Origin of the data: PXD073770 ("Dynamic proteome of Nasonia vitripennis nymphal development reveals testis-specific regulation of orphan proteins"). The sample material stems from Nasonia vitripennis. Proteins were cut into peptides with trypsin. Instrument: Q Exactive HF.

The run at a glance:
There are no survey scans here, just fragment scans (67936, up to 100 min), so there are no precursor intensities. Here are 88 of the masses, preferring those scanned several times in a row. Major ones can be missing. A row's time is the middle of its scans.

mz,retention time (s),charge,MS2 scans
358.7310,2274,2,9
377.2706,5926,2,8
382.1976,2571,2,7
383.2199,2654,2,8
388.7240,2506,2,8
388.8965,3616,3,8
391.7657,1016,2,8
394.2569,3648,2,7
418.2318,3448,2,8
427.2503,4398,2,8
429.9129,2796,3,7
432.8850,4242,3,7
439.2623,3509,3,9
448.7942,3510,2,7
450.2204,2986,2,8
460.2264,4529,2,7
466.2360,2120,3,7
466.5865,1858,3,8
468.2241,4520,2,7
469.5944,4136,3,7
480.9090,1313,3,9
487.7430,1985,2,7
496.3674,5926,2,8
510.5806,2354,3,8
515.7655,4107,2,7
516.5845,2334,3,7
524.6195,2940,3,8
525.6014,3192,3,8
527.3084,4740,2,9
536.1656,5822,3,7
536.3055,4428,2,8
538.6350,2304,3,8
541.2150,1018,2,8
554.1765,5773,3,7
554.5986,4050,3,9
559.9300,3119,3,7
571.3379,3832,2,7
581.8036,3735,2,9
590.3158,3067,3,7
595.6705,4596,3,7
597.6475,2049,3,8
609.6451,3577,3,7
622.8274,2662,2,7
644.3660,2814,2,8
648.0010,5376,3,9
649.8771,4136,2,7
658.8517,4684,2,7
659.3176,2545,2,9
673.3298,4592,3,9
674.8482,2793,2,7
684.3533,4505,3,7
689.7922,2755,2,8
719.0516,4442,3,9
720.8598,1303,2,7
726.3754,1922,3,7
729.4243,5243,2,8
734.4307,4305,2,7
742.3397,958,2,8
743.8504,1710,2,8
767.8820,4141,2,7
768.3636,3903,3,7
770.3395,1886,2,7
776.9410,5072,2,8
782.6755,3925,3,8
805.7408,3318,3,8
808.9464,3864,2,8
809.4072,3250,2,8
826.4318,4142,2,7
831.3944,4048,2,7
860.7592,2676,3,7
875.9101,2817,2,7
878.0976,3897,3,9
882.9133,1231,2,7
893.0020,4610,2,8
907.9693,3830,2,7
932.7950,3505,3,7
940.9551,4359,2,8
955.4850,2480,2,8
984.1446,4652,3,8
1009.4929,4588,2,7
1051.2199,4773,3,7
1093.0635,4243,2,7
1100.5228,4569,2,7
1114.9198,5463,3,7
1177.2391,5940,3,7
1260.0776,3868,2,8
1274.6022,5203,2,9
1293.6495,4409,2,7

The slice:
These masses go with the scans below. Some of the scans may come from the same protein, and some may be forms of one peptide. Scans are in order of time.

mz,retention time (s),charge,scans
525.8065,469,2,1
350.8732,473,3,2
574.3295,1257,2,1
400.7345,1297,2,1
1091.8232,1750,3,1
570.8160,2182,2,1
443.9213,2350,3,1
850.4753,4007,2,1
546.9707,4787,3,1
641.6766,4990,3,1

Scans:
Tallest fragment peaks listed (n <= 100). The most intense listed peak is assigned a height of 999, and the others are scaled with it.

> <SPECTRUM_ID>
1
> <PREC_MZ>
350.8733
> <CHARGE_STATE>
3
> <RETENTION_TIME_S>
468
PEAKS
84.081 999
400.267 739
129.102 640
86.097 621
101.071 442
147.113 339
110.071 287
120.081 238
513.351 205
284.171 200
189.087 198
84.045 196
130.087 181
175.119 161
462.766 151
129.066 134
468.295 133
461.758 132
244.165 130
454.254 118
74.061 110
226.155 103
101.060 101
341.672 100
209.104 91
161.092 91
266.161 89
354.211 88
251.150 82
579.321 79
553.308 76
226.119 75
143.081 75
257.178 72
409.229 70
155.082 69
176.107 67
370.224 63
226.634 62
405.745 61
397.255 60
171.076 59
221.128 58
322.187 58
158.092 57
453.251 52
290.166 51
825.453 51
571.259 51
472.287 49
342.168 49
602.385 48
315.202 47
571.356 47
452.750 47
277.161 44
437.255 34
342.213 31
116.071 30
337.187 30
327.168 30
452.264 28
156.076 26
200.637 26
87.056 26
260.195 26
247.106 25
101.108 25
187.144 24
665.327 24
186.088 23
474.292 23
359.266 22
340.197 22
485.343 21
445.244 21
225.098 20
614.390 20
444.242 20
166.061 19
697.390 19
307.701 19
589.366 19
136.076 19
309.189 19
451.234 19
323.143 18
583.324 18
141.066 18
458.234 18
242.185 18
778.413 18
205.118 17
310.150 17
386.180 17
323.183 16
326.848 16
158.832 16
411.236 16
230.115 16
Interpretation: KPGATQALHK [firm, 99%]
Ion assignments: 147.113: y_1 +K, 74.061: y_1²⁺, 284.171: y_2 +H, 397.255: y_3 +L, 468.295: y_4 +A, 697.390: y_6 +TQ, 825.453: y_8 +GA, 461.758: y_9²⁺ +P, 226.155: b_2 +KP, 354.211: b_4 +GA, 583.324: b_6 +TQ, 452.750: b_9²⁺ +ALH, 129.102: y_1-H2O, 130.087: y_1-NH3, 266.161: y_2-H2O, 579.321: y_5-NH3, 290.166: y_5-NH3²⁺, 340.197: y_6-H2O²⁺, 453.251: y_9-NH3²⁺, 337.187: b_4-NH3, 437.255: b_5-H2O, 444.242: b_9-NH3²⁺, 101.108: a_1, 226.119: int(PGA), 230.115: int(GAT), 322.187: int(ALH), 327.168: int(PGAT), 84.045: imm. Q-NH3, 84.081: imm. K-NH3, 86.097: imm. L/I, 101.071: imm. Q, 110.071: imm. H

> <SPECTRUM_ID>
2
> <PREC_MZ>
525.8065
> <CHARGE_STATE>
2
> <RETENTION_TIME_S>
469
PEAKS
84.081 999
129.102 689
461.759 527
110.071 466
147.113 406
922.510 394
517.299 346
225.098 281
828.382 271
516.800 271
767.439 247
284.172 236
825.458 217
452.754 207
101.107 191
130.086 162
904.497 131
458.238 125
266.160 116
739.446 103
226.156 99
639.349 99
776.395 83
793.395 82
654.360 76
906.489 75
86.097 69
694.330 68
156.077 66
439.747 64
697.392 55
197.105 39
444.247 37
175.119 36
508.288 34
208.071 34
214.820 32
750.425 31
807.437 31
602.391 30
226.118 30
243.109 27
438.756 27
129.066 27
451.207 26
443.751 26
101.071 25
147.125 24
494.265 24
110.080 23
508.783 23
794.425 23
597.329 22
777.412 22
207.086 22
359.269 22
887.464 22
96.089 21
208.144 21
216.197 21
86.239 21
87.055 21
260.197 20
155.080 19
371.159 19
Same neutral mass as scan 1, at another charge and at about the same time. Shared peaks include scan 1's b_2, b_9²⁺, y_1, y_2, y_6, y_8 and y_9²⁺.
Interpretation: KPGATQALHK [firm, 99%]
Ion assignments: 147.113: y_1 +K, 284.172: y_2 +H, 697.392: y_6, 825.458: y_8 +GA, 922.510: y_9 +P, 461.759: y_9²⁺, 226.156: b_2 +KP, 654.360: b_7, 767.439: b_8 +L, 904.497: b_9 +H, 452.754: b_9²⁺, 129.102: y_1-H2O, 130.086: y_1-NH3, 266.160: y_2-H2O, 208.144: b_2-H2O, 887.464: b_9-NH3, 443.751: b_9-H2O²⁺, 101.107: a_1, 516.800: prec-H2O²⁺, 155.080: int(PG), 226.118: int(PGA), 84.081: imm. K-NH3, 86.097: imm. L/I, 101.071: imm. Q, 110.071: imm. H, 517.299: prec-H2O²⁺ isotope
Likely also present: GANAHKDVLK (2+, m/z 526.80): 129.066: b_2, 243.109: b_3, 260.197: y_2, 451.207: b_5, 602.391: y_5, 694.330: b_7, 739.446: y_6, 793.395: b_8

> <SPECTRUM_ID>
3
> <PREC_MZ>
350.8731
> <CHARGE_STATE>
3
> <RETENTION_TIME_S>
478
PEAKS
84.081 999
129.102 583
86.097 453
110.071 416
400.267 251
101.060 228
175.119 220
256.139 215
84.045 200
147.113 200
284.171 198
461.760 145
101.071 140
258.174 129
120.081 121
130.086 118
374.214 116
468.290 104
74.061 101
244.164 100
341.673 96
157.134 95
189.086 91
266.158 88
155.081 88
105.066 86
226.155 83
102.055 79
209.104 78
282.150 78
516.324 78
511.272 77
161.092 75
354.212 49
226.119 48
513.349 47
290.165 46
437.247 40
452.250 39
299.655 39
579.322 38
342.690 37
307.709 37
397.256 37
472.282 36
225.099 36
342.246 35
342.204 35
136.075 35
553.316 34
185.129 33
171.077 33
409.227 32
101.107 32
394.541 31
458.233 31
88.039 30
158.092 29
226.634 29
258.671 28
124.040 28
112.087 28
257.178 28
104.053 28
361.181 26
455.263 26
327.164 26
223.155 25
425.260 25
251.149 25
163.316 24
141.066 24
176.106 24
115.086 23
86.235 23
The same precursor as scan 1 and at about the same time. Recurring here: scan 1's b_2, b_4, y_1, y_1²⁺, y_2, y_3, y_4 and y_9²⁺.
Interpretation: KPGATQALHK [firm, 99%]
Ion assignments: 147.113: y_1 +K, 74.061: y_1²⁺, 284.171: y_2 +H, 397.256: y_3 +L, 468.290: y_4 +A, 461.760: y_9²⁺, 226.155: b_2 +KP, 354.212: b_4 +GA, 455.263: b_5 +T, 129.102: y_1-H2O, 130.086: y_1-NH3, 579.322: y_5-NH3, 290.165: y_5-NH3²⁺, 105.066: b_2-NH3²⁺, 437.247: b_5-H2O, 101.107: a_1, 226.119: int(PGA), 327.164: int(PGAT), 84.045: imm. Q-NH3, 84.081: imm. K-NH3, 86.097: imm. L/I, 101.071: imm. Q, 110.071: imm. H

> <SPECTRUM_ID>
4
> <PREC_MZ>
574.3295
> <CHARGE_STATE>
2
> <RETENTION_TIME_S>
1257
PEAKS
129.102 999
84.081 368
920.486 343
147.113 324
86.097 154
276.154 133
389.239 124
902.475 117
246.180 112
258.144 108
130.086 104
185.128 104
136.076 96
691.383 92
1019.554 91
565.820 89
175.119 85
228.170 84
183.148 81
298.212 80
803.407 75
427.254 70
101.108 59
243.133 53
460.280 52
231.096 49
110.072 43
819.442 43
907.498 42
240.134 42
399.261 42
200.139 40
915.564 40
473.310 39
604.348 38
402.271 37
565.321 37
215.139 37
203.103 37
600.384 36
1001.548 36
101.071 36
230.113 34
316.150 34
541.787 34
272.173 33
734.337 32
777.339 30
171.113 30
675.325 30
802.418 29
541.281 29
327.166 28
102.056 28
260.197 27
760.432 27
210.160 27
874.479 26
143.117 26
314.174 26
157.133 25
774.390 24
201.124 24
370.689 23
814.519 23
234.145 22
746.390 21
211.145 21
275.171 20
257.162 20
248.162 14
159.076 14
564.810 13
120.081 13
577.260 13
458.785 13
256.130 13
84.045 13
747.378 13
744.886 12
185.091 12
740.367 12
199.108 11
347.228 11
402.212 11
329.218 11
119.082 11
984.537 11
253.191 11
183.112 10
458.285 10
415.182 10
Interpretation: KVTQSMAGVVK [firm, 99%]
Ion assignments: 147.113: y_1 +K, 246.180: y_2 +V, 402.271: y_4 +GV, 473.310: y_5 +A, 604.348: y_6 +M, 691.383: y_7 +S, 819.442: y_8 +Q, 920.486: y_9 +T, 1019.554: y_10 +V, 228.170: b_2 +KV, 329.218: b_3 +T, 746.390: b_7, 803.407: b_8 +G, 402.212: b_8²⁺, 902.475: b_9 +V, 1001.548: b_10 +V, 129.102: y_1-H2O, 130.086: y_1-NH3, 802.418: y_8-NH3, 210.160: b_2-H2O, 211.145: b_2-NH3, 101.108: a_1, 874.479: a_9, 565.321: prec-H2O²⁺, 565.820: prec-NH3²⁺, 84.045: imm. Q-NH3, 84.081: imm. K-NH3, 101.071: imm. Q

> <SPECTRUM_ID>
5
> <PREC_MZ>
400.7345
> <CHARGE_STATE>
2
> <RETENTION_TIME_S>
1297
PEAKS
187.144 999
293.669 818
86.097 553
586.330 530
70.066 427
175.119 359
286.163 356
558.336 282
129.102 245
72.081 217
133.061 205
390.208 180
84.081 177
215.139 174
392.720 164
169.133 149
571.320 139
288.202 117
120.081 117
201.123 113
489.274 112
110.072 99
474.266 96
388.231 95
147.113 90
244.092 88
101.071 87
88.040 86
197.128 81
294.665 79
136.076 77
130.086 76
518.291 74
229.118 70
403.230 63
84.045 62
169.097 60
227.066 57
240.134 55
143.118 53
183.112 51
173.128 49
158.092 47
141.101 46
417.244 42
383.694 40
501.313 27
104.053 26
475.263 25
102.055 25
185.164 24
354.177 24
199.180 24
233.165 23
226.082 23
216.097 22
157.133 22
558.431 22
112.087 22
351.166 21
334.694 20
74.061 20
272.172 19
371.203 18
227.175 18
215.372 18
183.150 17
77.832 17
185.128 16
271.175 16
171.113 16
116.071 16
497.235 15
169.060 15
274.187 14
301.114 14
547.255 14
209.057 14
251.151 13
Interpretation: TLPVNTR [good, 85%]; else anything else [speculative, 15%]
Ion assignments: 175.119: y_1 +R, 390.208: y_3 +NT, 489.274: y_4 +V, 586.330: y_5 +P, 293.669: y_5²⁺, 215.139: b_2 +TL, 158.092: y_1-NH3, 197.128: b_2-H2O, 74.061: a_1, 187.144: a_2, 216.097: int(NT), 70.066: imm. P, 72.081: imm. V, 86.097: imm. L/I, 112.087: imm. R-NH3

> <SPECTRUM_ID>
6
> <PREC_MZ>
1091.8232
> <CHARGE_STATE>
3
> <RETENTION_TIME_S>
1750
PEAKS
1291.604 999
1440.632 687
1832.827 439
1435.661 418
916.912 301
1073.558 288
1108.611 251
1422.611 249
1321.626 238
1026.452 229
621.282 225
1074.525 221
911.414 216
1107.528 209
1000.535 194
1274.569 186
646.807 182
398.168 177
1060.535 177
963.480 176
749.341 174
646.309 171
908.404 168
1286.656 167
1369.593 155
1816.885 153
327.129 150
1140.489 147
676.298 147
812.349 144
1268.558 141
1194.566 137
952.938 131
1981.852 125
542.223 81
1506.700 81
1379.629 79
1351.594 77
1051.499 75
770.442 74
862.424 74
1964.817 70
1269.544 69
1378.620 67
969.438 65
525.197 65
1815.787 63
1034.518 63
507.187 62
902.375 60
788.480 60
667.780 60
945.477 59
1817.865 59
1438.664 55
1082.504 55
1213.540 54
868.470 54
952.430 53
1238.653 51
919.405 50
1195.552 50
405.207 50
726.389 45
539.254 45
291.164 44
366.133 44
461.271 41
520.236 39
Interpretation: NISHSSGEVDNQTAPDDAGSPSGSTLQTDNGSK [good, 90%]
Ion assignments: 291.164: y_3 +GSK, 405.207: y_4 +N, 520.236: y_5 +D, 621.282: y_6 +T, 749.341: y_7 +Q, 862.424: y_8 +L, 963.480: y_9 +T, 1107.528: y_11 +GS, 1194.566: y_12 +S, 1291.604: y_13 +P, 646.309: y_13²⁺, 1378.620: y_14 +S, 1435.661: y_15 +G, 1506.700: y_16 +A, 952.938: y_20²⁺, 539.254: b_5, 812.349: b_8 +SGE, 911.414: b_9 +V, 1026.452: b_10 +D, 1140.489: b_11 +N, 1268.558: b_12 +Q, 1369.593: b_13 +T, 1440.632: b_14 +A, 945.477: y_9-H2O, 1274.569: y_13-NH3, 1815.787: y_19-H2O, 908.404: y_19-H2O²⁺, 398.168: b_8-NH3²⁺, 1351.594: b_13-H2O, 676.298: b_13-H2O²⁺, 1422.611: b_14-H2O, 1964.817: b_20-H2O, 646.807: y_13²⁺ isotope, 1379.629: y_14 isotope

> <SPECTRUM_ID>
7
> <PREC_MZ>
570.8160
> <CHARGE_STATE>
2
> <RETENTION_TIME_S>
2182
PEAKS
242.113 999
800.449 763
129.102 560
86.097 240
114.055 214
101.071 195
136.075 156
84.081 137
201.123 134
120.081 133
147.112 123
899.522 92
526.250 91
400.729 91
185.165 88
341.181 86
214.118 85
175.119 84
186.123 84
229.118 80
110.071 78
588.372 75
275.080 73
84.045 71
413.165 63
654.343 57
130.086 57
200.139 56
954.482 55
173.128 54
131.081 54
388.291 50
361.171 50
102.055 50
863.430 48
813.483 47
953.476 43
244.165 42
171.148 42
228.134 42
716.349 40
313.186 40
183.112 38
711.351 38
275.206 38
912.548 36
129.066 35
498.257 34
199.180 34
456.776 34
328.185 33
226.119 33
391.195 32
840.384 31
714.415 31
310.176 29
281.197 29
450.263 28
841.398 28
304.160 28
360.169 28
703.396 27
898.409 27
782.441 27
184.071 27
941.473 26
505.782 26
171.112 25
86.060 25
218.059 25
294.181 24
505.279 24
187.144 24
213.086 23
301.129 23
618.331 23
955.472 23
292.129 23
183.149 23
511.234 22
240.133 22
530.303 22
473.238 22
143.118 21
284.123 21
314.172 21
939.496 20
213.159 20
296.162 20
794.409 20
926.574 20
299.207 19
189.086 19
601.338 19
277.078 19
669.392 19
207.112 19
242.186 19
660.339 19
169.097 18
Interpretation: [+42.0106]-AQVPDAELKK [firm, 99%]
Ion assignments: 147.112: y_1 +K, 275.206: y_2 +K, 388.291: y_3 +L, 588.372: y_5 +AE, 703.396: y_6 +D, 800.449: y_7 +P, 400.729: y_7²⁺, 899.522: y_8 +V, 450.263: y_8²⁺, 114.055: b_1 +[+42.0106]-A, 242.113: b_2 +Q, 341.181: b_3 +V, 129.102: y_1-H2O, 130.086: y_1-NH3, 782.441: y_7-H2O, 505.782: y_9-NH3²⁺, 86.060: a_1, 214.118: a_2, 313.186: a_3, 200.139: int(QV-CO), 213.086: int(PD), 228.134: int(QV), 242.186: int(LK), 284.123: int(PDA), 296.162: int(AEL-H2O), 314.172: int(AEL), 413.165: int(PDAE), 526.250: int(PDAEL), 654.343: int(PDAELK), 84.045: imm. E-H2O, 84.081: imm. K-NH3, 86.097: imm. L/I, 101.071: imm. Q, 102.055: imm. E

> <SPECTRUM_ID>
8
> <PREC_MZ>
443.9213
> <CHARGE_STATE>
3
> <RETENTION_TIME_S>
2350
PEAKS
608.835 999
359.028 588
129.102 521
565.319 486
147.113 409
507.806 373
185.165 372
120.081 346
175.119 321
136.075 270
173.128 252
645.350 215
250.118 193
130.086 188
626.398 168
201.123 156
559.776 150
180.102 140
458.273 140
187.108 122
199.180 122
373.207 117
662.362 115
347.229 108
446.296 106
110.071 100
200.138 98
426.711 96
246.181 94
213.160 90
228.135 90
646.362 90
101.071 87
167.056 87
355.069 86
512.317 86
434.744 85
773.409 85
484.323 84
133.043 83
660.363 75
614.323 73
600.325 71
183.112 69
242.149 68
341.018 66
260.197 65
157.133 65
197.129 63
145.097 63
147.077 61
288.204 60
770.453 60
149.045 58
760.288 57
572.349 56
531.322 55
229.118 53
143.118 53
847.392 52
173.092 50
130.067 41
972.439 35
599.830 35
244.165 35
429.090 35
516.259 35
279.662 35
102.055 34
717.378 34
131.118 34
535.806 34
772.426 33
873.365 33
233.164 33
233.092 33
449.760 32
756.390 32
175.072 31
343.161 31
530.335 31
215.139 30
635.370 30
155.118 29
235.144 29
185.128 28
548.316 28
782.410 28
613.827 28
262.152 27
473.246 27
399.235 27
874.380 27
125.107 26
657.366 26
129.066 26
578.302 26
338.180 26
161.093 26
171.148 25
Interpretation: LSDVQIETLRR [firm, 99%]
Ion assignments: 175.119: y_1 +R, 458.273: y_7²⁺, 507.806: y_8²⁺ +V, 565.319: y_9²⁺ +D, 608.835: y_10²⁺ +S, 201.123: b_2 +LS, 657.366: y_5-NH3, 770.453: y_6-NH3, 449.760: y_7-NH3²⁺, 599.830: y_10-H2O²⁺, 600.325: y_10-NH3²⁺, 183.112: b_2-H2O, 173.128: a_2, 343.161: int(DVQ), 101.071: imm. Q, 102.055: imm. E

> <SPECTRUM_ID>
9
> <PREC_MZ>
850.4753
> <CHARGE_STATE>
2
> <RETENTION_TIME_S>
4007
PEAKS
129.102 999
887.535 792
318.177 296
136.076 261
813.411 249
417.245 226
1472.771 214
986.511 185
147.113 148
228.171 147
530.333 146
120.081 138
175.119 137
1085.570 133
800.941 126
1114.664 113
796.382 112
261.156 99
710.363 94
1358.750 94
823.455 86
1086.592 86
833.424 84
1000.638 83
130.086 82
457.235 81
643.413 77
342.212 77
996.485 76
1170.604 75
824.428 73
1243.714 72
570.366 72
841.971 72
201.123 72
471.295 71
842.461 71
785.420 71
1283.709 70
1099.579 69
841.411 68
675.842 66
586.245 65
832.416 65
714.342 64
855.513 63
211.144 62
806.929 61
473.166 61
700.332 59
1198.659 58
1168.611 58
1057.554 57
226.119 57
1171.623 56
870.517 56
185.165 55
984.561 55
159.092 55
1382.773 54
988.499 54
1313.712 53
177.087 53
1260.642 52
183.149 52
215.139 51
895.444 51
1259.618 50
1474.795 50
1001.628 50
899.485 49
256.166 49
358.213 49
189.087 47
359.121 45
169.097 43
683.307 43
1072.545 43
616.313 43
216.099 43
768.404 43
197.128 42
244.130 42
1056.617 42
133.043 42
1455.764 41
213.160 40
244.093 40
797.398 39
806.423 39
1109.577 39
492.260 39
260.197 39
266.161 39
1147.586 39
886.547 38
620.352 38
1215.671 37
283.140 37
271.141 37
Interpretation: VKNDENIPFLLVGNK [firm, 99%]
Ion assignments: 147.113: y_1 +K, 261.156: y_2 +N, 318.177: y_3 +G, 417.245: y_4 +V, 530.333: y_5 +L, 643.413: y_6 +L, 887.535: y_8 +PF, 1114.664: y_10 +NI, 1243.714: y_11 +E, 1358.750: y_12 +D, 1472.771: y_13 +N, 800.941: y_14²⁺ +K, 228.171: b_2 +VK, 342.212: b_3 +N, 457.235: b_4 +D, 700.332: b_6 +EN, 813.411: b_7 +I, 1170.604: b_10 +PFL, 1283.709: b_11 +L, 1382.773: b_12 +V, 129.102: y_1-H2O, 130.086: y_1-NH3, 244.130: y_2-NH3, 870.517: y_8-NH3, 1455.764: y_13-NH3, 211.144: b_2-NH3, 683.307: b_6-NH3, 796.382: b_7-NH3, 768.404: b_14-H2O²⁺, 785.420: a_7, 841.971: prec-NH3²⁺, 185.165: int(LV-CO), 213.160: int(LV), 216.099: int(EN-CO), 244.093: int(EN), 271.141: int(VGN), 358.213: int(IPF), 359.121: int(NDE), 471.295: int(IPFL), 473.166: int(NDEN), 570.366: int(PFLLV), 120.081: imm. F
Likely also present: APSVHKPNFEKDIVYLYQFPR (3+, m/z 850.12): 169.097: b_2, 175.119: y_1, 492.260: b_5, 620.352: b_6, 710.363: y_5, 986.511: y_7, 1198.659: y_9

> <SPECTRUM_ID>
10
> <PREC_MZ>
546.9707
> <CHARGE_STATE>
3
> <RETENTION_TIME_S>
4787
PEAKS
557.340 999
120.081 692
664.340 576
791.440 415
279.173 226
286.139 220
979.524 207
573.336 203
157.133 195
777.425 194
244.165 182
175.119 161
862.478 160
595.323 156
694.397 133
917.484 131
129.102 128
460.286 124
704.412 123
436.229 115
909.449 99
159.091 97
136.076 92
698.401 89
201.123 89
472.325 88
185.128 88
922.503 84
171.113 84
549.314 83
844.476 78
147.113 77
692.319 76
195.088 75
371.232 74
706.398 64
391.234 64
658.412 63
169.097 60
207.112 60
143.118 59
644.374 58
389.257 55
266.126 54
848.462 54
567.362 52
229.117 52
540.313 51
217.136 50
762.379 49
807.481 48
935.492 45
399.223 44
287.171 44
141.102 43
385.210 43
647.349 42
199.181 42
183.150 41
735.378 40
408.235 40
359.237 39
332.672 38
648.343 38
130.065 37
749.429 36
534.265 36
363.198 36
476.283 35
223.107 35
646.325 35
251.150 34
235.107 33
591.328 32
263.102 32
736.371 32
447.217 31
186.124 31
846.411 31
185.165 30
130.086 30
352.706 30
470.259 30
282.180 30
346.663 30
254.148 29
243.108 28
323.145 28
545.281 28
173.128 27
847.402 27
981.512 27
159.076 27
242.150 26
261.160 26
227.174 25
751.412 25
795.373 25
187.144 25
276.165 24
Interpretation: GHAGLLDIASFPALTR [firm, 99%]
Ion assignments: 175.119: y_1 +R, 276.165: y_2 +T, 460.286: y_4 +AL, 557.340: y_5 +P, 279.173: y_5²⁺, 704.412: y_6 +F, 352.706: y_6²⁺, 791.440: y_7 +S, 862.478: y_8 +A, 195.088: b_2 +GH, 266.126: b_3 +A, 323.145: b_4 +G, 436.229: b_5 +L, 549.314: b_6 +L, 664.340: b_7 +D, 332.672: b_7²⁺, 777.425: b_8 +I, 848.462: b_9 +A, 935.492: b_10 +S, 186.124: y_3-H2O²⁺, 540.313: y_5-NH3, 646.325: b_7-H2O, 917.484: b_10-H2O, 408.235: a_5, 749.429: a_8, 141.102: int(PA-CO), 143.118: int(GL-CO), 157.133: int(IA-CO), 159.076: int(AS), 169.097: int(PA), 171.113: int(GL), 185.128: int(IA), 199.181: int(LL-CO), 201.123: int(LD-CO), 207.112: int(SF-CO), 227.174: int(LL), 229.117: int(LD), 235.107: int(SF), 242.150: int(AGL), 282.180: int(PAL), 399.223: int(GLLD), 120.081: imm. F

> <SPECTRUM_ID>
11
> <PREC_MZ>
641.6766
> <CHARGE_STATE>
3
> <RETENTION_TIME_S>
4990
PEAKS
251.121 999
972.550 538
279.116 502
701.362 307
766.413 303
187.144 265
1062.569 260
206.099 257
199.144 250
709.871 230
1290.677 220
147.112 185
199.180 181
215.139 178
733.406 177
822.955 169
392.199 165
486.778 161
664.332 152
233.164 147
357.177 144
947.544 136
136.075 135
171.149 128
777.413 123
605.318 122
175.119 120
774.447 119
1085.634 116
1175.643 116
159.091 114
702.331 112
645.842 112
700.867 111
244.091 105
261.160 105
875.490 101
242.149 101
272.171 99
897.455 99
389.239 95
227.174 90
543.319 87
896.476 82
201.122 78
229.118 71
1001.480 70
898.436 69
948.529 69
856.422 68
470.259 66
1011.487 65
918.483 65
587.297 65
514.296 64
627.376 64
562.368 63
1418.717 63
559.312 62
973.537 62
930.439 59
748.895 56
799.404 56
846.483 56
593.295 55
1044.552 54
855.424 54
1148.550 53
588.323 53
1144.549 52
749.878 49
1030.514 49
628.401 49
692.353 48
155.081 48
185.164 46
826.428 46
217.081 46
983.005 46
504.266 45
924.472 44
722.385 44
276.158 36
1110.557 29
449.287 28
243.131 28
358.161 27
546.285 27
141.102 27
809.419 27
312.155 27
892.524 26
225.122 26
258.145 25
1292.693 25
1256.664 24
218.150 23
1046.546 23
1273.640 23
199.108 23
Interpretation: MFLLQDIDTIKTDLEK [firm, 99%]
Ion assignments: 147.112: y_1 +K, 276.158: y_2 +E, 389.239: y_3 +L, 504.266: y_4 +D, 605.318: y_5 +T, 733.406: y_6 +K, 846.483: y_7 +I, 947.544: y_8 +T, 1062.569: y_9 +D, 1175.643: y_10 +I, 588.323: y_10²⁺, 1290.677: y_11 +D, 645.842: y_11²⁺, 709.871: y_12²⁺ +Q, 766.413: y_13²⁺ +L, 822.955: y_14²⁺ +L, 279.116: b_2 +MF, 392.199: b_3 +L, 258.145: y_2-H2O, 587.297: y_5-H2O, 1044.552: y_9-H2O, 1273.640: y_11-NH3, 700.867: y_12-H2O²⁺, 251.121: a_2, 187.144: int(TI-CO), 199.180: int(LL-CO), 201.122: int(DI-CO), 215.139: int(TI), 217.081: int(DT), 227.174: int(LL), 229.118: int(DI), 233.164: int(FL-CO), 242.149: int(LQ), 244.091: int(QD), 261.160: int(FL), 357.177: int(LQD), 358.161: int(DLE), 470.259: int(LLQD)
Likely also present: VVLPTFILEPR (2+, m/z 642.39): 175.119: y_1, 199.144: b_2, 272.171: y_2, 514.296: y_4, 774.447: y_6, 972.550: y_8, 1085.634: y_9

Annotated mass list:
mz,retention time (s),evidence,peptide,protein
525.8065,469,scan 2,KPGATQALHK,small monomeric GTPase (A0A7M7QT83)
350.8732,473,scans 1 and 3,KPGATQALHK,small monomeric GTPase (A0A7M7QT83)
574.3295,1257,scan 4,KVTQSMAGVVK,Charged multivesicular body protein 1b (A0A7M7LMV2)
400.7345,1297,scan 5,TLPVNTR,Prefoldin subunit 1 (A0A7M7G8W0)
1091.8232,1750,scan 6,NISHSSGEVDNQTAPDDAGSPSGSTLQTDNGSK,Phosphatidylinositide phosphatase SAC2 (A0A7M7M274)
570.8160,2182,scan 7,[+42.0106]-AQVPDAELKK,Prefoldin subunit 1 (A0A7M7G8W0)
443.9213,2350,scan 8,LSDVQIETLRR,Prefoldin subunit 1 (A0A7M7G8W0)
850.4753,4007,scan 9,VKNDENIPFLLVGNK,small monomeric GTPase (A0A7M7QT83)
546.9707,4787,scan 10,GHAGLLDIASFPALTR,Phosphatidylinositide phosphatase SAC2 (A0A7M7M274)
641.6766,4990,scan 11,MFLLQDIDTIKTDLEK,Prefoldin subunit 1 (A0A7M7G8W0)

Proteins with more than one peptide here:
- Scans 1, 2, 3 and 9: 2 peptides of small monomeric GTPase (A0A7M7QT83). These scans cover residues 9-18 and 116-130 of its 206 residues.
- Scans 5, 7, 8 and 11: 4 peptides of Prefoldin subunit 1 (100119137, A0A7M7G8W0). These scans cover residues 2-11, 29-39, 53-59 and 67-82 of its 125 residues.
- Scans 6 and 10: 2 peptides of Phosphatidylinositide phosphatase SAC2 (A0A7M7M274). These scans cover residues 844-859 and 1066-1098 of its 1206 residues.